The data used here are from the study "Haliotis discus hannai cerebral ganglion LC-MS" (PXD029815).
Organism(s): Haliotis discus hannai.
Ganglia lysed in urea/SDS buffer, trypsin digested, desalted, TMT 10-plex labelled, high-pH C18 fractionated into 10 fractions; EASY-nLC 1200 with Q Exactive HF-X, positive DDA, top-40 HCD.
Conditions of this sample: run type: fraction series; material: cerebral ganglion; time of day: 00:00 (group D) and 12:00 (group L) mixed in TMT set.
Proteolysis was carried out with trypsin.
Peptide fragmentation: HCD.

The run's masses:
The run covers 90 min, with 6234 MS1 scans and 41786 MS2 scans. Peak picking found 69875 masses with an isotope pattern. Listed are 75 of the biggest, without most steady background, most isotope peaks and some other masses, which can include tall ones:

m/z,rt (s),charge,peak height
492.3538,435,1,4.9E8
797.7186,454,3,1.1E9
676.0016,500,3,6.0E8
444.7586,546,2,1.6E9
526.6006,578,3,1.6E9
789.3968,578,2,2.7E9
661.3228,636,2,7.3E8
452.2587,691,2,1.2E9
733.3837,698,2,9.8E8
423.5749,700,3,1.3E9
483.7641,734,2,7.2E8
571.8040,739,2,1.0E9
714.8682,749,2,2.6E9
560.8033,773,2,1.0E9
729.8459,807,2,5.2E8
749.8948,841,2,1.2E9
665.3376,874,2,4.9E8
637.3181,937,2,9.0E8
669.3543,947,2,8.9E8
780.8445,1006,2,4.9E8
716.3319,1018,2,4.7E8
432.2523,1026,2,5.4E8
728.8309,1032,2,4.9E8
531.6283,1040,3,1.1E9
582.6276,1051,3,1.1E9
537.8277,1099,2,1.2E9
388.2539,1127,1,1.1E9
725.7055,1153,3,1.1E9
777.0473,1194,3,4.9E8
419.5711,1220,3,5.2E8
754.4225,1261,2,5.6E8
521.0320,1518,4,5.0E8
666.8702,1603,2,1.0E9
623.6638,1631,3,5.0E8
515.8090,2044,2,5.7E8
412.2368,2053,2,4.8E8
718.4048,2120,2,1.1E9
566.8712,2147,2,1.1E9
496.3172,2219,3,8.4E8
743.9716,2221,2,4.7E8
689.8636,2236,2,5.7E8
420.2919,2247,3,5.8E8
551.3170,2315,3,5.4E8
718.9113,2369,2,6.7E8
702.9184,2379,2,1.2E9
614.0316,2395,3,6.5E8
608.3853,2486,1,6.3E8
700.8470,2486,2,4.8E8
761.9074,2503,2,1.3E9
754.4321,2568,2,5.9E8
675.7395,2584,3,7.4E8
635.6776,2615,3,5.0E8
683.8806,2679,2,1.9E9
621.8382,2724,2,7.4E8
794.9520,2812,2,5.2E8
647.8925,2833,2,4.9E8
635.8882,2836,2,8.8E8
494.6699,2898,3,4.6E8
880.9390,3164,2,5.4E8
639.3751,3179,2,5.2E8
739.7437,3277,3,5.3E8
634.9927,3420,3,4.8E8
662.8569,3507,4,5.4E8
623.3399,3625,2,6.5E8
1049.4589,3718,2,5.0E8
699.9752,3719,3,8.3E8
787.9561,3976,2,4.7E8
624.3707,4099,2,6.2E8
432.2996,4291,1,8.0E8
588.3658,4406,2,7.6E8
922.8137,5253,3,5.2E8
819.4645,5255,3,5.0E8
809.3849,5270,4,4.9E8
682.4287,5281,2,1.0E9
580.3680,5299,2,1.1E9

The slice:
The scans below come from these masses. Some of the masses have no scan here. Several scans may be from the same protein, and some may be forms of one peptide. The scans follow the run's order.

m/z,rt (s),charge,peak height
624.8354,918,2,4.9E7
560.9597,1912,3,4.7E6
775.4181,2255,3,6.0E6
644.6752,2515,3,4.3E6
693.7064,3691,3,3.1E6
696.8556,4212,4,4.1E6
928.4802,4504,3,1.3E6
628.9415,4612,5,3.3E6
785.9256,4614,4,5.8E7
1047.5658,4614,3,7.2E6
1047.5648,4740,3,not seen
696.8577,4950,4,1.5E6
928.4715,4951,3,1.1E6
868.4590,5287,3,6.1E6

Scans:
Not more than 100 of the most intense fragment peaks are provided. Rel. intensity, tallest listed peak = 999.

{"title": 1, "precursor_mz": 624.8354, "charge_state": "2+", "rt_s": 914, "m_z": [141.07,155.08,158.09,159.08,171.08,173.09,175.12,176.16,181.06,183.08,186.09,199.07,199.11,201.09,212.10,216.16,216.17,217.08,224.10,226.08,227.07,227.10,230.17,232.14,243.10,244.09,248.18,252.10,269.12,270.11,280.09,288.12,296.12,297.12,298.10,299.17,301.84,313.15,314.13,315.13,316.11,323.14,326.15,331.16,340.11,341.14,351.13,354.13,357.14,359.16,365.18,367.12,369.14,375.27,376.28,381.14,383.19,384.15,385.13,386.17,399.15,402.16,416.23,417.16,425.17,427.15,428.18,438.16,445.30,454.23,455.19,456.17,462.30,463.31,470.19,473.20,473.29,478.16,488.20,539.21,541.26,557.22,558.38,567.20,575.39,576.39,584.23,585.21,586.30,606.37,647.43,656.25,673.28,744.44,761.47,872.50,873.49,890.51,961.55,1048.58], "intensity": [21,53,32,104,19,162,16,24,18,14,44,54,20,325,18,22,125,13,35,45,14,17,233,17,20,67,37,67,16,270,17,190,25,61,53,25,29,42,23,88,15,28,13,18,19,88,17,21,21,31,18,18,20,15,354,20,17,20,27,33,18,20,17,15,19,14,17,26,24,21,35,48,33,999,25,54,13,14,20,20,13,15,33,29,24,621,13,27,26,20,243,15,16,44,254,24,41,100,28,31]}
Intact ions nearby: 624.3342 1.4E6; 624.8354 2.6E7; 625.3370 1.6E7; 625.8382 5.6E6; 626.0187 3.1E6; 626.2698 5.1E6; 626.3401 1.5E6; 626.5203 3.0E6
Best hit: AESAENALSK[+229.1629], probability 99%
Ions assigned:
141.07	internal SA-H2O
158.09	internal NA-CO
159.08	internal SA
173.09	a2
183.08	b2-H2O
186.09	internal NA
199.07	internal ES-H2O
201.09	b2
217.08	internal ES
226.08	internal EN-H2O
230.17	cleaved tag
244.09	internal EN
270.11	b3-H2O
288.12	b3
297.12	internal AEN-H2O
299.17	internal NAL
315.13	internal AEN
331.16	a4
341.14	b4-H2O
359.16	b4
376.28	y1
386.17	internal AENA
402.16	internal SAEN
417.16	internal ESAE
445.30	y2-H2O
463.31	y2
470.19	b5-H2O
488.20	b5
558.38	y3-H2O
576.39	y3
584.23	b6-H2O
585.21	b6-NH3
647.43	y4
656.25	b7-NH3
673.28	b7
744.44	y5-NH3
761.47	y5
872.50	y6-H2O
873.49	y6-NH3
890.51	y6
961.55	y7
1048.58	y8

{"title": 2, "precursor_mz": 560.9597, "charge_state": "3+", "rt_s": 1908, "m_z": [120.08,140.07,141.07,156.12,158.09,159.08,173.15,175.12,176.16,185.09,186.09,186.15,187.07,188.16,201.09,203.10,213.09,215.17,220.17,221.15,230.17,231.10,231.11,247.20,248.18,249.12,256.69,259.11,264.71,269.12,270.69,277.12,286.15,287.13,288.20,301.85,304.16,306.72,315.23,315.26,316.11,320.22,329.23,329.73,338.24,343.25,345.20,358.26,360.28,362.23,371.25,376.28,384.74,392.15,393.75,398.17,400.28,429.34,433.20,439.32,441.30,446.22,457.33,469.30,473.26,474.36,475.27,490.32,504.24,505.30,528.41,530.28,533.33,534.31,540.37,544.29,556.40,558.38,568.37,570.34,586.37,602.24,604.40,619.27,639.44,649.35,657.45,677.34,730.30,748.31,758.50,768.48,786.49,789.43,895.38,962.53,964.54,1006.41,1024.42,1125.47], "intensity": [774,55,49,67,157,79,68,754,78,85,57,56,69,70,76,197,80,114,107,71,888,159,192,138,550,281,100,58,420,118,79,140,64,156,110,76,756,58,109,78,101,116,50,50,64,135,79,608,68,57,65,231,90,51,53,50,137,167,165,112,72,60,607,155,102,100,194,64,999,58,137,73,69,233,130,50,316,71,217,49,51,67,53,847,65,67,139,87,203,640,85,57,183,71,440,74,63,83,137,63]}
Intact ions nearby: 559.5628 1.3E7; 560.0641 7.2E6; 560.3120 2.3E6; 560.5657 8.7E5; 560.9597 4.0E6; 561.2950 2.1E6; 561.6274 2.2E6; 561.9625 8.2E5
Best hit: [+229.1629]-KVVTEFEDAEER, probability 85%; else K[+229.1629]VVTEFEDAEER, probability 15%
These differ only in where the modification sits.
Ions assigned under the best match:
120.08	immonium F
158.09	y1-NH3
159.08	internal DA-CO
175.12	y1
187.07	internal DA
201.09	internal AE
203.10	internal TE-CO
213.09	internal TE-H2O
220.17	b2-H2O²⁺
230.17	cleaved tag
231.10	internal TE
249.12	internal EF-CO
259.11	internal EF-H2O
277.12	internal EF
286.15	y2-H2O
287.13	y2-NH3
304.16	y2
316.11	internal EDA
320.22	b4-H2O²⁺
329.23	b4²⁺
358.26	b1
384.74	b5-H2O²⁺
392.15	internal FED
393.75	b5²⁺
429.34	a2
433.20	y3
439.32	b2-H2O
457.33	b2
504.24	y4
528.41	a3
556.40	b3
602.24	y5-NH3
619.27	y5
639.44	b4-H2O
657.45	b4
730.30	y6-H2O
748.31	y6
758.50	a5
768.48	b5-H2O
786.49	b5
895.38	y7
1006.41	y8-H2O
1024.42	y8
1125.47	y9

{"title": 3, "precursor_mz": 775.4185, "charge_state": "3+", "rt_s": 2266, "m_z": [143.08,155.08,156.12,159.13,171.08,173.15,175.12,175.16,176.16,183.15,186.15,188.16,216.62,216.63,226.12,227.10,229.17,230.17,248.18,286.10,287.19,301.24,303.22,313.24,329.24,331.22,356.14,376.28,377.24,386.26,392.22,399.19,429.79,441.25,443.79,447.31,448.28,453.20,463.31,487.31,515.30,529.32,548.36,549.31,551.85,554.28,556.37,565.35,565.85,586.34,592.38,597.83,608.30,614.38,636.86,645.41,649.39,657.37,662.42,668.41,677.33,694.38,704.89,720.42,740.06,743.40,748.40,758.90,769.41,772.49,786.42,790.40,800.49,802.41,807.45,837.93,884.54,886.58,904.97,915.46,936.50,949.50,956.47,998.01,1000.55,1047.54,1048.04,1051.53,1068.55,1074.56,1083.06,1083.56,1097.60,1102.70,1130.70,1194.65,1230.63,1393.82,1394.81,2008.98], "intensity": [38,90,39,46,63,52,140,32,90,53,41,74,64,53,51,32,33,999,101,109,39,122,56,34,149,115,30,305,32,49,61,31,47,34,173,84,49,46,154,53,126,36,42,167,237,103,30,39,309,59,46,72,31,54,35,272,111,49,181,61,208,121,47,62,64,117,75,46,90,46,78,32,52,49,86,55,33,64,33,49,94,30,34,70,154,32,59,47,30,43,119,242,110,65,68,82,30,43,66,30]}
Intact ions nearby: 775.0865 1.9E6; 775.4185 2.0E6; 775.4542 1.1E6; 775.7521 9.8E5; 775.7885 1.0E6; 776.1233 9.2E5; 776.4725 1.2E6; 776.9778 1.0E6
Best hit: [+229.1629]-VGEAAEEK[+229.1629]DESAWSK[+229.1629] as its M+1 isotope, probability 99%
Ions assigned:
230.17	cleaved tag
301.24	a1
329.24	b1
376.28	y1
386.26	b2
463.31	y2
487.31	a3
515.30	b3
586.34	b4
636.86	b8²⁺
649.39	y3
657.37	b5
694.38	b9²⁺
704.89	y8²⁺
720.42	y4
758.90	b10²⁺
769.41	y9²⁺
786.42	b6
802.41	b11²⁺
807.45	y5
837.93	b12²⁺
904.97	y12²⁺
915.46	b7
936.50	y6
998.01	y14²⁺
1051.53	y7

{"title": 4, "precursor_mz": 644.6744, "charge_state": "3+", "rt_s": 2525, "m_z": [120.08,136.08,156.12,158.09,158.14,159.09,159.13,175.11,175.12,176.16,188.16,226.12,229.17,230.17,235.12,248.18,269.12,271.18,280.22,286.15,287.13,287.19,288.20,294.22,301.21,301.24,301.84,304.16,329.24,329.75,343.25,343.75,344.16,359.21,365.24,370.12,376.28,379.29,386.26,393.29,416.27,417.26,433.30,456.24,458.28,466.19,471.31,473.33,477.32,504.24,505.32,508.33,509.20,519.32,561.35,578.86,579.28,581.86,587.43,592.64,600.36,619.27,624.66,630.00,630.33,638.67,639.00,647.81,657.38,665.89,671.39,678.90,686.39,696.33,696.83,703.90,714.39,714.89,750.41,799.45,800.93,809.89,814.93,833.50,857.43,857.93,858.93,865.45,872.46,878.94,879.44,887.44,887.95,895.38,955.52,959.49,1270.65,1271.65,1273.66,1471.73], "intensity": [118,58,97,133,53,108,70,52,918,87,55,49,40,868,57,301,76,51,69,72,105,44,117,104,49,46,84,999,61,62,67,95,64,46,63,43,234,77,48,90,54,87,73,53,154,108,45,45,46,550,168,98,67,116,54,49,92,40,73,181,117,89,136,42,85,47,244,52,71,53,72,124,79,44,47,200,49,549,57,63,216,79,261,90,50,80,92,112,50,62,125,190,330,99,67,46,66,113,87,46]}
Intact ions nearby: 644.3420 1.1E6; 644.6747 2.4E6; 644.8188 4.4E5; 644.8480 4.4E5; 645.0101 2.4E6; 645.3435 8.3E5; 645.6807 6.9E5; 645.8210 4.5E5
Compared with scan 2, this peptide measures about 251.14 Da heavier. Shared peaks include that scan's y1, y2, y4 and y5.
Best hit: [+229.1629]-K[+229.1629]VVTEFEDAEER plus a sodium ion in place of a proton (+21.982 Da), site not determined, probability 90%
Ions assigned:
120.08	immonium F
158.09	y1-NH3
175.12	y1
230.17	cleaved tag
286.15	y2-H2O
287.13	y2-NH3
294.22	b1²⁺
304.16	y2
343.75	b2²⁺
393.29	b3²⁺
504.24	y4
508.33	b5²⁺
581.86	b6²⁺
587.43	b1
619.27	y5
638.67	prec-H2O³⁺
639.00	prec-NH3³⁺
657.38	b7²⁺
714.89	b8²⁺
750.41	b9²⁺
814.93	b10²⁺

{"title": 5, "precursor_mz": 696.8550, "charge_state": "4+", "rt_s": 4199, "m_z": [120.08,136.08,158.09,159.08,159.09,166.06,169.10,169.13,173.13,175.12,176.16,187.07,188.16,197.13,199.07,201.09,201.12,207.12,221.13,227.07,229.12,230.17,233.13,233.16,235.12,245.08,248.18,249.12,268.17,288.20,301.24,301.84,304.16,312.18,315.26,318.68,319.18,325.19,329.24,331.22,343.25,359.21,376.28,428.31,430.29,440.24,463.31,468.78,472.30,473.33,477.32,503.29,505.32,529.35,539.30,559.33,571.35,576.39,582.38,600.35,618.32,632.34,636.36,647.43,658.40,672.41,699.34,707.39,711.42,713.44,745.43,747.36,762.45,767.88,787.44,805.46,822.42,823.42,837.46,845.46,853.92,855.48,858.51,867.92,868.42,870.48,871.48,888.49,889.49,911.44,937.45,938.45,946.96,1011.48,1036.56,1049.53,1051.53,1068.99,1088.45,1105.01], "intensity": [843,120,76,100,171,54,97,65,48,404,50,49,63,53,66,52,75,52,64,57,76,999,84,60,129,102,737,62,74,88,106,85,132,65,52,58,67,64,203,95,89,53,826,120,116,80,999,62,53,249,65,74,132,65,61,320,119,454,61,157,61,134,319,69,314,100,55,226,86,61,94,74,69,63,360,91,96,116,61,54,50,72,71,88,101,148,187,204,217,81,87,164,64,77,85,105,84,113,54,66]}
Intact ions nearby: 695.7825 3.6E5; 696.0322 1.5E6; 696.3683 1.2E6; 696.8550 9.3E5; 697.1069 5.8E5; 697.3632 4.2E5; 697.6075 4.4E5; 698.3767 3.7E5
Best hit: [+229.1629]-VVTEFEDAEERAESAEN[+0.9840]ALSK[+229.1629] as its M+1 isotope, probability 90%
Ions assigned:
120.08	immonium F
230.17	cleaved tag
301.24	a1
329.24	b1
376.28	y1
428.31	b2
463.31	y2
529.35	b3
576.39	y3
647.43	y4
658.40	b4
745.43	y5-NH3
762.45	y5
767.88	b11²⁺
805.46	b5
867.92	b13²⁺
868.42	b13²⁺ M+1
911.44	b14²⁺
938.45	b15-NH3²⁺
946.96	b15²⁺
1011.48	b16²⁺
1049.53	b7
1068.99	b17²⁺

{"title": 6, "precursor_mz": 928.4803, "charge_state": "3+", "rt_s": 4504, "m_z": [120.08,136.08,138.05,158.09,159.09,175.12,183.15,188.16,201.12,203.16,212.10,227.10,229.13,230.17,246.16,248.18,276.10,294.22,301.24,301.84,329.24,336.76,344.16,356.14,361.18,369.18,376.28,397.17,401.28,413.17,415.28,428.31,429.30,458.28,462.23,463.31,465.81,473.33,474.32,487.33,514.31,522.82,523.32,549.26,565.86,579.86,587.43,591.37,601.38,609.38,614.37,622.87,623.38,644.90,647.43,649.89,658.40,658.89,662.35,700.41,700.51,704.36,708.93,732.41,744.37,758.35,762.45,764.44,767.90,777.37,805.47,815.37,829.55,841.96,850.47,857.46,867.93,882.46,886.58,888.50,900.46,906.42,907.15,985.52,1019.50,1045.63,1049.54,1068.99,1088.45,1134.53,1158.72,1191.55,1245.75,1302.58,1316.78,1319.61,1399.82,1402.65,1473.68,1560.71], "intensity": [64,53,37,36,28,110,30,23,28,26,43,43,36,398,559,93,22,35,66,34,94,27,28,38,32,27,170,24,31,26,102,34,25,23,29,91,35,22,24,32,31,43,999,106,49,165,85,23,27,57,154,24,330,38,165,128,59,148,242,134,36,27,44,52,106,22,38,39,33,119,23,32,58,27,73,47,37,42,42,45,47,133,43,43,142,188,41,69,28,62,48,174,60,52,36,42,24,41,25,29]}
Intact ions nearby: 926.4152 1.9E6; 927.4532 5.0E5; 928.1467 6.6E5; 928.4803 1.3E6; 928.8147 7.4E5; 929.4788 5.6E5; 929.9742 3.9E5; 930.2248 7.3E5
Relative to scan 1, the neutral mass is about 1534.76 Da heavier. The peaks in common include that scan's y1, y2 and y4.
Best hit: [+229.1629]-VVTEFEDAEERAESAEN[+0.9840]ALSK[+229.1629], probability 85%
Ions assigned:
120.08	immonium F
230.17	cleaved tag
301.24	a1
329.24	b1
376.28	y1
428.31	b2
463.31	y2
647.43	y4
658.40	b4
762.45	y5
805.47	b5
1049.54	b7
1068.99	b17²⁺

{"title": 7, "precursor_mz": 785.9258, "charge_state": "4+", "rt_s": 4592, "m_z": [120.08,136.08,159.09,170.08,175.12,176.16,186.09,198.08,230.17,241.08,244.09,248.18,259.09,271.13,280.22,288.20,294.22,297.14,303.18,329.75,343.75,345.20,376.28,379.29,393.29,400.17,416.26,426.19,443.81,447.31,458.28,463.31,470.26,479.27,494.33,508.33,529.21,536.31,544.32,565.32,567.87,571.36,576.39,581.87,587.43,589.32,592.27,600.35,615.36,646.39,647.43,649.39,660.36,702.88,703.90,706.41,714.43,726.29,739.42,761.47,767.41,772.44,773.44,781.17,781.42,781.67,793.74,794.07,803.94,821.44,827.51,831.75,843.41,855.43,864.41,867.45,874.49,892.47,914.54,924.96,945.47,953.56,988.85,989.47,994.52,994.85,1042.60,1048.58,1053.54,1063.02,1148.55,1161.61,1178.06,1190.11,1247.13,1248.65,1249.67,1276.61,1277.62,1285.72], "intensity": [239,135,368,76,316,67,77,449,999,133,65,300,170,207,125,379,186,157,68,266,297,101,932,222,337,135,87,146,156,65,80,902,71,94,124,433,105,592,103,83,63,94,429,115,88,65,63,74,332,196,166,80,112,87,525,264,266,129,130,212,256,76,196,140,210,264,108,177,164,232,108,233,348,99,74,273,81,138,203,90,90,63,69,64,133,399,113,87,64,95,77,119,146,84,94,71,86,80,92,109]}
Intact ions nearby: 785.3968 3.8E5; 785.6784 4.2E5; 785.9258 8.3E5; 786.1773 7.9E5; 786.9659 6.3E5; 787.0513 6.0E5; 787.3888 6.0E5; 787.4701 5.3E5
Best hit: [+229.1629]-K[+229.1629]VVTEFEDAEERAESAENALSK[+229.1629] as its M+1 isotope, probability 99%
Ions assigned:
120.08	immonium F
186.09	internal NA
230.17	cleaved tag
241.08	internal EE-H2O
244.09	internal EN
259.09	internal EE
294.22	b1²⁺
343.75	b2²⁺
376.28	y1
393.29	b3²⁺
443.81	b4²⁺
463.31	y2
508.33	b5²⁺
576.39	y3
581.87	b6²⁺
587.43	b1
589.32	y9²⁺
646.39	b7²⁺
647.43	y4
702.88	y11²⁺
703.90	b8²⁺
739.42	b9²⁺
761.47	y5
767.41	y12²⁺
781.17	prec-H2O⁴⁺
781.42	prec-NH3⁴⁺
781.67	prec-NH3⁴⁺ M+1
793.74	b17³⁺
794.07	b17³⁺ M+1
803.94	b10²⁺
831.75	b18³⁺
855.43	b19³⁺
867.45	y14²⁺
924.96	y15²⁺
1048.58	y8
1063.02	y17²⁺
1178.06	y19²⁺
1190.11	b17²⁺
1247.13	b18²⁺
1248.65	y10

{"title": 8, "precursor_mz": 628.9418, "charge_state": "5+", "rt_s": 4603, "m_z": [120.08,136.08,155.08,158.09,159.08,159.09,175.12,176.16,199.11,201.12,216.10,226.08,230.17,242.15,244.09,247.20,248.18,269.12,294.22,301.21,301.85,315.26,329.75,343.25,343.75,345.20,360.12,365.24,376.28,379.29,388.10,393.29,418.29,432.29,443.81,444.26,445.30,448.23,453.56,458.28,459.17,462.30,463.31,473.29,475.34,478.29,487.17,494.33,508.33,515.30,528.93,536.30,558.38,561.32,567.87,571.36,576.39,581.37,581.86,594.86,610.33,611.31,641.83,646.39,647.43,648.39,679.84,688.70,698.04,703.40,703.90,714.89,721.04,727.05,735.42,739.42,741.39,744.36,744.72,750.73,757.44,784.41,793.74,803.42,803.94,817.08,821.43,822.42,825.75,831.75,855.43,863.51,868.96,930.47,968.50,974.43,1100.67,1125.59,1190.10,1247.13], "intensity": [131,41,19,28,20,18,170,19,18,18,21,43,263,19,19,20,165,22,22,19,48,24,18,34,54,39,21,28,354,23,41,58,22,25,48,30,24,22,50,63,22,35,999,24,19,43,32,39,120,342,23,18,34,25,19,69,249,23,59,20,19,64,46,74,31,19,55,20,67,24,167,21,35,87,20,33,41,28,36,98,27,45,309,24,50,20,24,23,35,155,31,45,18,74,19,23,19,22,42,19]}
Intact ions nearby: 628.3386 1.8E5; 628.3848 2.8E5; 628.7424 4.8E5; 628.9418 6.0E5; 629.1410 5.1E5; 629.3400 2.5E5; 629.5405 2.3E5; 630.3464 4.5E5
Best hit: [+229.1629]-K[+229.1629]VVTEFEDAEERAESAENALSK[+229.1629] as its M+1 isotope, probability 99%
Ions assigned:
120.08	immonium F
159.08	internal SA
201.12	internal VT
216.10	internal EN-CO
226.08	internal EN-H2O
230.17	cleaved tag
244.09	internal EN
294.22	b1²⁺
343.75	b2²⁺
376.28	y1
393.29	b3²⁺
443.81	b4²⁺
445.30	y2-H2O
463.31	y2
508.33	b5²⁺
558.38	y3-H2O
576.39	y3
581.86	b6²⁺
646.39	b7²⁺
647.43	y4
698.04	b14³⁺
703.90	b8²⁺
727.05	b15³⁺
739.42	b9²⁺
750.73	b16³⁺
793.74	b17³⁺
803.94	b10²⁺
831.75	b18³⁺
855.43	b19³⁺
1125.59	b16²⁺
1190.10	b17²⁺
1247.13	b18²⁺

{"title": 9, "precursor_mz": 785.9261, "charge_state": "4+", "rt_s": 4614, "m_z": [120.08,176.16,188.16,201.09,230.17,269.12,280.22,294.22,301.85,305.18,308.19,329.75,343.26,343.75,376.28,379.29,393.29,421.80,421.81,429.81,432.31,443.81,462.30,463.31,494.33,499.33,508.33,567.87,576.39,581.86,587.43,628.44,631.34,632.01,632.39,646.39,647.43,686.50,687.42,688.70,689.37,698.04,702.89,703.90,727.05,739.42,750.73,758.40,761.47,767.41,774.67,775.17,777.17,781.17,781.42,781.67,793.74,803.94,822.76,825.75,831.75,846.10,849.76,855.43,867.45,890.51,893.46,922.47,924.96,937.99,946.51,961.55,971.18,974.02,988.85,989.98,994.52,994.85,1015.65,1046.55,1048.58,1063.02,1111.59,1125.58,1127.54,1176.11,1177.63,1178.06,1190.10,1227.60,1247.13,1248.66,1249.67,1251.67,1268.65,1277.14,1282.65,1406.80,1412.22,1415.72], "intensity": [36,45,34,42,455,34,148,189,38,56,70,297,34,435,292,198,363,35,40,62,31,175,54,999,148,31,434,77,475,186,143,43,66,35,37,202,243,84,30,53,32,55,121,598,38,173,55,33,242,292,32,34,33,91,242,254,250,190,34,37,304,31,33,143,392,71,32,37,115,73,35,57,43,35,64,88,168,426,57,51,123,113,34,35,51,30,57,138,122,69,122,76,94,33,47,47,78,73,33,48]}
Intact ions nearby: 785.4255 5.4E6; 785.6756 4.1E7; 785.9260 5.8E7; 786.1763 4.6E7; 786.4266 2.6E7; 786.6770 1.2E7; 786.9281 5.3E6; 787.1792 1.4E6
Best hit: [+229.1629]-K[+229.1629]VVTEFEDAEERAESAENALSK[+229.1629] as its M+1 isotope, probability 99%
Ions assigned:
120.08	immonium F
201.09	internal AE
230.17	cleaved tag
294.22	b1²⁺
343.75	b2²⁺
376.28	y1
393.29	b3²⁺
443.81	b4²⁺
463.31	y2
499.33	b5-H2O²⁺
508.33	b5²⁺
576.39	y3
581.86	b6²⁺
587.43	b1
631.34	b12³⁺
646.39	b7²⁺
647.43	y4
686.50	b2
698.04	b14³⁺
702.89	y11²⁺
703.90	b8²⁺
727.05	b15³⁺
739.42	b9²⁺
750.73	b16³⁺
758.40	y12-H2O²⁺
761.47	y5
767.41	y12²⁺
781.17	prec-H2O⁴⁺
781.42	prec-NH3⁴⁺
781.67	prec-NH3⁴⁺ M+1
793.74	b17³⁺
803.94	b10²⁺
831.75	b18³⁺
855.43	b19³⁺
867.45	y14²⁺
890.51	y6
924.96	y15²⁺
937.99	b12-NH3²⁺
946.51	b12²⁺
961.55	y7
1015.65	b5
1046.55	b14²⁺
1048.58	y8
1063.02	y17²⁺
1125.58	b16²⁺
1127.54	y18²⁺
1177.63	y9
1178.06	y19²⁺
1190.10	b17²⁺
1227.60	y20²⁺
1247.13	b18²⁺
1248.66	y10
1249.67	y10 M+1
1277.14	y21²⁺
1282.65	b19²⁺
1406.80	b8

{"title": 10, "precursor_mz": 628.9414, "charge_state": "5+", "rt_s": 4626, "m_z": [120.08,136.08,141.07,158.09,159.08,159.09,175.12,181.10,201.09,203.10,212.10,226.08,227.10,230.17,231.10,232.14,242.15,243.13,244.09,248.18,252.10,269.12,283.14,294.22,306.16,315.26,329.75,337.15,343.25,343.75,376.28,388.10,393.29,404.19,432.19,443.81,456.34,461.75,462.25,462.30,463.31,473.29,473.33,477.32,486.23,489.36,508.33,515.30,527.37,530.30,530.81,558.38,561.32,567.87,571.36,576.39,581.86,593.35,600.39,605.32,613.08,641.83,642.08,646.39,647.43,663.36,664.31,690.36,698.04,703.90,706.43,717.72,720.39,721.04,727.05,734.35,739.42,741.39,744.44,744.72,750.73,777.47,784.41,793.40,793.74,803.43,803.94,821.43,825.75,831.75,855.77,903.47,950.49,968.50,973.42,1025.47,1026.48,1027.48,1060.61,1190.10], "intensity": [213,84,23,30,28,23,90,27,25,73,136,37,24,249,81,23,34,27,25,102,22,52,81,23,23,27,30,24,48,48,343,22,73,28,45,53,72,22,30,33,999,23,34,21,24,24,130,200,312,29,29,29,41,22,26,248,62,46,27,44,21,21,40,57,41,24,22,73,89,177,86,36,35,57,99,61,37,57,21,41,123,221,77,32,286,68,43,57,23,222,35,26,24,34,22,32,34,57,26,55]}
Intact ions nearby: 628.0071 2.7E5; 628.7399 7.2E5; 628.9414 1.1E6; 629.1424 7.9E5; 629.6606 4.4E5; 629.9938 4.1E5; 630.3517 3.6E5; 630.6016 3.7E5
Best hit: [+229.1629]-K[+229.1629]VVTEFEDAEERAESAENALSK[+229.1629] as its M+1 isotope, probability 98%
Ions assigned:
120.08	immonium F
141.07	internal SA-H2O
159.08	internal SA
201.09	internal AE
203.10	internal TE-CO
226.08	internal EN-H2O
230.17	cleaved tag
231.10	internal TE
244.09	internal EN
294.22	b1²⁺
343.75	b2²⁺
376.28	y1
393.29	b3²⁺
443.81	b4²⁺
463.31	y2
486.23	internal AEER
508.33	b5²⁺
558.38	y3-H2O
576.39	y3
581.86	b6²⁺
646.39	b7²⁺
647.43	y4
698.04	b14³⁺
703.90	b8²⁺
727.05	b15³⁺
739.42	b9²⁺
750.73	b16³⁺
793.74	b17³⁺
803.94	b10²⁺
831.75	b18³⁺
1190.10	b17²⁺

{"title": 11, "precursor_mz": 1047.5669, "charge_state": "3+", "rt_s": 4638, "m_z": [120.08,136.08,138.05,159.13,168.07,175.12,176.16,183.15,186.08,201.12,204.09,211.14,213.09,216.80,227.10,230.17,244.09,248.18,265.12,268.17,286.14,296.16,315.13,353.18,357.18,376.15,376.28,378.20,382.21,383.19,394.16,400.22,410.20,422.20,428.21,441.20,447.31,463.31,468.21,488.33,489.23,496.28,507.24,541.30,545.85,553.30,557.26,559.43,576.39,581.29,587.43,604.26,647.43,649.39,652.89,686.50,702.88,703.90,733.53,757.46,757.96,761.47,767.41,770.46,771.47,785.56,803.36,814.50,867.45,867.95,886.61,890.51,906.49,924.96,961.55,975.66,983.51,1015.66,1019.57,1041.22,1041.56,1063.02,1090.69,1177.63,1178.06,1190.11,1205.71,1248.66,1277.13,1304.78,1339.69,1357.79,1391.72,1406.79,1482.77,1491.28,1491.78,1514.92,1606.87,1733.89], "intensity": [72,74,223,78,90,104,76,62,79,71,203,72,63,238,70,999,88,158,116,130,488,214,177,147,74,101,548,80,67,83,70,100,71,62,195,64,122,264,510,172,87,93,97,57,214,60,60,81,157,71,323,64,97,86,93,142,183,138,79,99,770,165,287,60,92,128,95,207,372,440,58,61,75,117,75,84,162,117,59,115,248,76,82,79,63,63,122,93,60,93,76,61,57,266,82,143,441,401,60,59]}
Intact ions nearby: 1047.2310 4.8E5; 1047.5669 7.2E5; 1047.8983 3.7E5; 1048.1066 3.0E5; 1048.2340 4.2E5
Best hit: [+229.1629]-K[+229.1629]VVTEFEDAEERAESAENALSK[+229.1629] as its M+1 isotope, probability 99%
Ions assigned:
120.08	immonium F
230.17	cleaved tag
315.13	internal AEN
376.28	y1
428.21	internal ENAL
463.31	y2
559.43	a1
576.39	y3
587.43	b1
647.43	y4
686.50	b2
702.88	y11²⁺
703.90	b8²⁺
761.47	y5
767.41	y12²⁺
785.56	b3
867.45	y14²⁺
867.95	y14²⁺ M+1
886.61	b4
890.51	y6
924.96	y15²⁺
961.55	y7
1015.66	b5
1041.22	prec-H2O³⁺
1041.56	prec-NH3³⁺
1063.02	y17²⁺
1177.63	y9
1178.06	y19²⁺
1190.11	b17²⁺
1248.66	y10
1277.13	y21²⁺
1406.79	b8
1606.87	b10
1733.89	y14

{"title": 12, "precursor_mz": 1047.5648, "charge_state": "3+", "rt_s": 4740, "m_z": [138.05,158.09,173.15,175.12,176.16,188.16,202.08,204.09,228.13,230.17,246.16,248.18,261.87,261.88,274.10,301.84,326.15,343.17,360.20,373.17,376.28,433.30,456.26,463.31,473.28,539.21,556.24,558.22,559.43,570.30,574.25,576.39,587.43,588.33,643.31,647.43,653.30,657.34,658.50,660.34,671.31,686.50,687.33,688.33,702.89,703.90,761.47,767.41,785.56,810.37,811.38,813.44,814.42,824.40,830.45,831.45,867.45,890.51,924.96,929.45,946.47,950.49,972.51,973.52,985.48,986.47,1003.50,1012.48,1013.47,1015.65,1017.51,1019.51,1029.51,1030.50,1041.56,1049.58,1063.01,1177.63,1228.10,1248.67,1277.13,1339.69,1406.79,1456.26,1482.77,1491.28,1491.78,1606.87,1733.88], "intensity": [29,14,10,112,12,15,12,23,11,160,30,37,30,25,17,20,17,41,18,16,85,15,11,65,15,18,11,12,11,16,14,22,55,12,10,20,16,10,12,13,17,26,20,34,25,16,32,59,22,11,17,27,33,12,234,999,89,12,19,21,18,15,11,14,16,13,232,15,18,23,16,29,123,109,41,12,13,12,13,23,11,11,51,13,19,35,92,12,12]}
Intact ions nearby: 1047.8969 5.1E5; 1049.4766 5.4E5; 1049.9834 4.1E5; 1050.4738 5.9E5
Best hit: [+229.1629]-K[+229.1629]VVTEFEDAEERAESAENALSK[+229.1629] as its M+1 isotope, probability 99%
Ions assigned:
230.17	cleaved tag
376.28	y1
463.31	y2
559.43	a1
576.39	y3
587.43	b1
647.43	y4
658.50	a2
686.50	b2
702.89	y11²⁺
703.90	b8²⁺
761.47	y5
767.41	y12²⁺
785.56	b3
867.45	y14²⁺
890.51	y6
924.96	y15²⁺
973.52	b13-NH3²⁺
1015.65	b5
1041.56	prec-NH3³⁺
1063.01	y17²⁺
1177.63	y9
1248.67	y10
1277.13	y21²⁺
1406.79	b8
1606.87	b10
1733.88	y14

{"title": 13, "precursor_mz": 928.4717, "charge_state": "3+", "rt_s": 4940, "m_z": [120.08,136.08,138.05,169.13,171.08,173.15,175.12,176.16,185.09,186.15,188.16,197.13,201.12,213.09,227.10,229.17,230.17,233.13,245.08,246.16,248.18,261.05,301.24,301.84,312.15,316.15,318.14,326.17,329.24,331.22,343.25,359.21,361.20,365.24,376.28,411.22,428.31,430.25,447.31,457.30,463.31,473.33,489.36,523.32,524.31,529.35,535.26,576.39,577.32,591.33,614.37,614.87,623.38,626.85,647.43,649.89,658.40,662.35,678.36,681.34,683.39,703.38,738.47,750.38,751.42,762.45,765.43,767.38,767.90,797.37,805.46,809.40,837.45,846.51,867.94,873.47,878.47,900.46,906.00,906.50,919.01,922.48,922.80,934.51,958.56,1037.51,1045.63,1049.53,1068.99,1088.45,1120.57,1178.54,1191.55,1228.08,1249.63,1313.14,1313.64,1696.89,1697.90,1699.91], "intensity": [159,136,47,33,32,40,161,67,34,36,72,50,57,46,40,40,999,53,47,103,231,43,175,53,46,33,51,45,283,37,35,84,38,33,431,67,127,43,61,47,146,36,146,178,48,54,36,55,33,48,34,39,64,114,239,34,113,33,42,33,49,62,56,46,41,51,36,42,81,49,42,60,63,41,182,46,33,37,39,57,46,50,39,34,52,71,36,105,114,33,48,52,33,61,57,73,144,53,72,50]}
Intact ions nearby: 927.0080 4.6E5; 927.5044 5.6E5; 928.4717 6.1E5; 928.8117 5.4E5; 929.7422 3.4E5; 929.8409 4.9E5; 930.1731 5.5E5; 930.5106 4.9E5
Same precursor as scan 6, but 7 min later. The peaks in common include scan 6's b4, b5, b7, b17²⁺, y1, y2, y4 and y5.
Best hit: [+229.1629]-VVTEFEDAEERAESAEN[+0.9840]ALSK[+229.1629], probability 99%
Ions assigned:
120.08	immonium F
230.17	cleaved tag
301.24	a1
329.24	b1
376.28	y1
428.31	b2
463.31	y2
529.35	b3
576.39	y3
647.43	y4
658.40	b4
703.38	y11²⁺
762.45	y5
805.46	b5
922.80	prec-NH3³⁺
934.51	b6
1049.53	b7
1068.99	b17²⁺
1120.57	b8
1228.08	y20²⁺

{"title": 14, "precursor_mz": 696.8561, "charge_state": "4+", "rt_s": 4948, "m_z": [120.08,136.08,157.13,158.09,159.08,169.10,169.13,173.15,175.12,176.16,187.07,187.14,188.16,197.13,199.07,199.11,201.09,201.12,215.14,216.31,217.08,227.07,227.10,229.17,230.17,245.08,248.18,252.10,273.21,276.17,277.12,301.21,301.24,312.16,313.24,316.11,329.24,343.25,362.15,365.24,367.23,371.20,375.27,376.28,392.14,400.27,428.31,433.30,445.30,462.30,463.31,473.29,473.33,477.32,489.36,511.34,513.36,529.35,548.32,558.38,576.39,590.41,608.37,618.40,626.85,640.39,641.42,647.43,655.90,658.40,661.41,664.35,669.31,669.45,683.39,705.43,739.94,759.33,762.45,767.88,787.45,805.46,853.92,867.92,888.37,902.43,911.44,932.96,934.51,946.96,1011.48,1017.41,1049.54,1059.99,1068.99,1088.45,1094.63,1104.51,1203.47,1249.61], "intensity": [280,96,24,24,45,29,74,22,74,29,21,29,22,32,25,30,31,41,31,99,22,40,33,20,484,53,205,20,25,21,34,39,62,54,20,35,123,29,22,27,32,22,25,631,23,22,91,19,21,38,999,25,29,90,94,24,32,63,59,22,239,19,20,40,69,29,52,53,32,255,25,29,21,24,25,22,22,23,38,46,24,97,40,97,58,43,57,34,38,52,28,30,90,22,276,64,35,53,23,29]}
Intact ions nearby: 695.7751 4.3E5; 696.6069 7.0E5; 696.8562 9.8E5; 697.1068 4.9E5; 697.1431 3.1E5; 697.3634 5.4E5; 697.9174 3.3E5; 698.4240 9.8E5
Best hit: [+229.1629]-VVTEFEDAEERAESAEN[+0.9840]ALSK[+229.1629] as its M+1 isotope, probability 90%
Ions assigned:
120.08	immonium F
159.08	internal SA
187.07	internal DA
199.07	internal ES-H2O
201.09	internal AE
201.12	internal VT
217.08	internal ES
227.07	internal ED-H2O
230.17	cleaved tag
245.08	internal ED
277.12	internal EF
301.24	a1
316.11	internal EDA
329.24	b1
376.28	y1
392.14	internal FED
428.31	b2
445.30	y2-H2O
463.31	y2
511.34	b3-H2O
529.35	b3
558.38	y3-H2O
576.39	y3
640.39	b4-H2O
647.43	y4
658.40	b4
762.45	y5
767.88	b11²⁺
787.45	b5-H2O
805.46	b5
867.92	b13²⁺
902.43	b14-H2O²⁺
911.44	b14²⁺
934.51	b6
946.96	b15²⁺
1011.48	b16²⁺
1049.54	b7
1059.99	b17-H2O²⁺
1068.99	b17²⁺
1104.51	b18²⁺
1249.61	b9

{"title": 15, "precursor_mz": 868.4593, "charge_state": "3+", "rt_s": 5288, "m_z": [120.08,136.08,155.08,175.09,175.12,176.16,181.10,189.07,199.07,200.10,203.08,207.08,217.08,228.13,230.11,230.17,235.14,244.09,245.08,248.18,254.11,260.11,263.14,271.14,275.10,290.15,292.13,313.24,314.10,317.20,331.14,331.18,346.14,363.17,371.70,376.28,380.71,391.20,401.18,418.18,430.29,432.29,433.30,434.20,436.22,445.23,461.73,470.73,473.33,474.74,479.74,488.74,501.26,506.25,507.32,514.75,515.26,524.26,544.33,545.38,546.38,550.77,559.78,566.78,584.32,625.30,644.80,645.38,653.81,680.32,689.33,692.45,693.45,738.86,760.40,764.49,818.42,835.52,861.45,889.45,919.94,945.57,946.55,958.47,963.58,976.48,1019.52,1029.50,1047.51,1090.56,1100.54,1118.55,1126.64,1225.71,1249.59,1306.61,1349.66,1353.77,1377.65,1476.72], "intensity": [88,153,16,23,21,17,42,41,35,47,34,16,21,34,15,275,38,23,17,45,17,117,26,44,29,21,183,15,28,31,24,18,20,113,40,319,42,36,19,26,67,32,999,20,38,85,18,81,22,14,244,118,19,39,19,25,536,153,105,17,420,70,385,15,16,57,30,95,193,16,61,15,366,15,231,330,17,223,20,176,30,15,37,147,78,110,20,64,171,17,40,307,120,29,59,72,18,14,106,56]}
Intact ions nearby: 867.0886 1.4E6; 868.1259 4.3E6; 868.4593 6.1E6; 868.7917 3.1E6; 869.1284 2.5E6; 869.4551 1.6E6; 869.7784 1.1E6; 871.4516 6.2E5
Best hit: [+229.1629]-SINTDESAAMGAVYQAAFLGK[+229.1629] as its M+1 isotope, probability 99%
Ions assigned:
120.08	immonium F
136.08	immonium Y
175.09	internal AM-CO
189.07	internal MG
199.07	internal TD-H2O
200.10	internal QA
203.08	internal AM
217.08	internal TD
228.13	internal IN
230.11	internal SAA
230.17	cleaved tag
235.14	internal VY-CO
245.08	internal DE
260.11	internal AMG
263.14	internal VY
271.14	internal QAA
290.15	internal AAF
292.13	internal YQ
317.20	b1
331.14	internal AAMG
363.17	internal YQA
376.28	y1
391.20	internal VYQ
430.29	b2
433.30	y2
434.20	internal YQAA
544.33	b3
546.38	y3
645.38	b4
693.45	y4
760.40	b5
764.49	y5
835.52	y6
861.45	a6
889.45	b6
946.55	y7-NH3
958.47	b7-H2O
963.58	y7
976.48	b7
1019.52	a8
1029.50	b8-H2O
1047.51	b8
1090.56	a9
1100.54	b9-H2O
1118.55	b9
1126.64	y8
1225.71	y9
1249.59	b10
1306.61	b11
1349.66	a12
1353.77	y11
1377.65	b12
1476.72	b13

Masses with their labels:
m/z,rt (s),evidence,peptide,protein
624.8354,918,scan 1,AESAENALSK[+229.1629],Myosin heavy chain (D2DS60)
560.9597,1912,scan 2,[+229.1629]-KVVTEFEDAEER (site uncertain),Myosin heavy chain (D2DS60)
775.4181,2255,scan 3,[+229.1629]-VGEAAEEK[+229.1629]DESAWSK[+229.1629] as its M+1 isotope,HYOU1
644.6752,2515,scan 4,[+229.1629]-K[+229.1629]VVTEFEDAEER + a sodium ion in place of a proton (+21.982 Da) (site open),Myosin heavy chain (D2DS60)
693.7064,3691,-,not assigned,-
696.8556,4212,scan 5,[+229.1629]-VVTEFEDAEERAESAEN[+0.9840]ALSK[+229.1629] as its M+1 isotope,Myosin heavy chain (D2DS60)
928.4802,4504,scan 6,[+229.1629]-VVTEFEDAEERAESAEN[+0.9840]ALSK[+229.1629],Myosin heavy chain (D2DS60)
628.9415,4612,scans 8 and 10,[+229.1629]-K[+229.1629]VVTEFEDAEERAESAENALSK[+229.1629] as its M+1 isotope,Myosin heavy chain (D2DS60)
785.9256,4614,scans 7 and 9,[+229.1629]-K[+229.1629]VVTEFEDAEERAESAENALSK[+229.1629] as its M+1 isotope,Myosin heavy chain (D2DS60)
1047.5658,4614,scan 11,[+229.1629]-K[+229.1629]VVTEFEDAEERAESAENALSK[+229.1629] as its M+1 isotope,Myosin heavy chain (D2DS60)
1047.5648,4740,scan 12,[+229.1629]-K[+229.1629]VVTEFEDAEERAESAENALSK[+229.1629] as its M+1 isotope,Myosin heavy chain (D2DS60)
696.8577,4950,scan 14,[+229.1629]-VVTEFEDAEERAESAEN[+0.9840]ALSK[+229.1629] as its M+1 isotope,Myosin heavy chain (D2DS60)
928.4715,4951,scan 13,[+229.1629]-VVTEFEDAEERAESAEN[+0.9840]ALSK[+229.1629],Myosin heavy chain (D2DS60)
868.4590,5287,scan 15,[+229.1629]-SINTDESAAMGAVYQAAFLGK[+229.1629] as its M+1 isotope,HYOU1

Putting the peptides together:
- Scans 1, 2, 4, 5, 6, 7, 8, 9, 10, 11, 12, 13 and 14: 4 peptides of Myosin heavy chain (D2DS60, Haliotis discus). These scans cover residues 13-34 of its 44 residues.
- Scans 3 and 15: 2 peptides of Hypoxia up-regulated protein 1 (HYOU1, A0A2Z4EHN1, Haliotis discus). These scans cover residues 399-419 and 555-569 of its 1062 residues.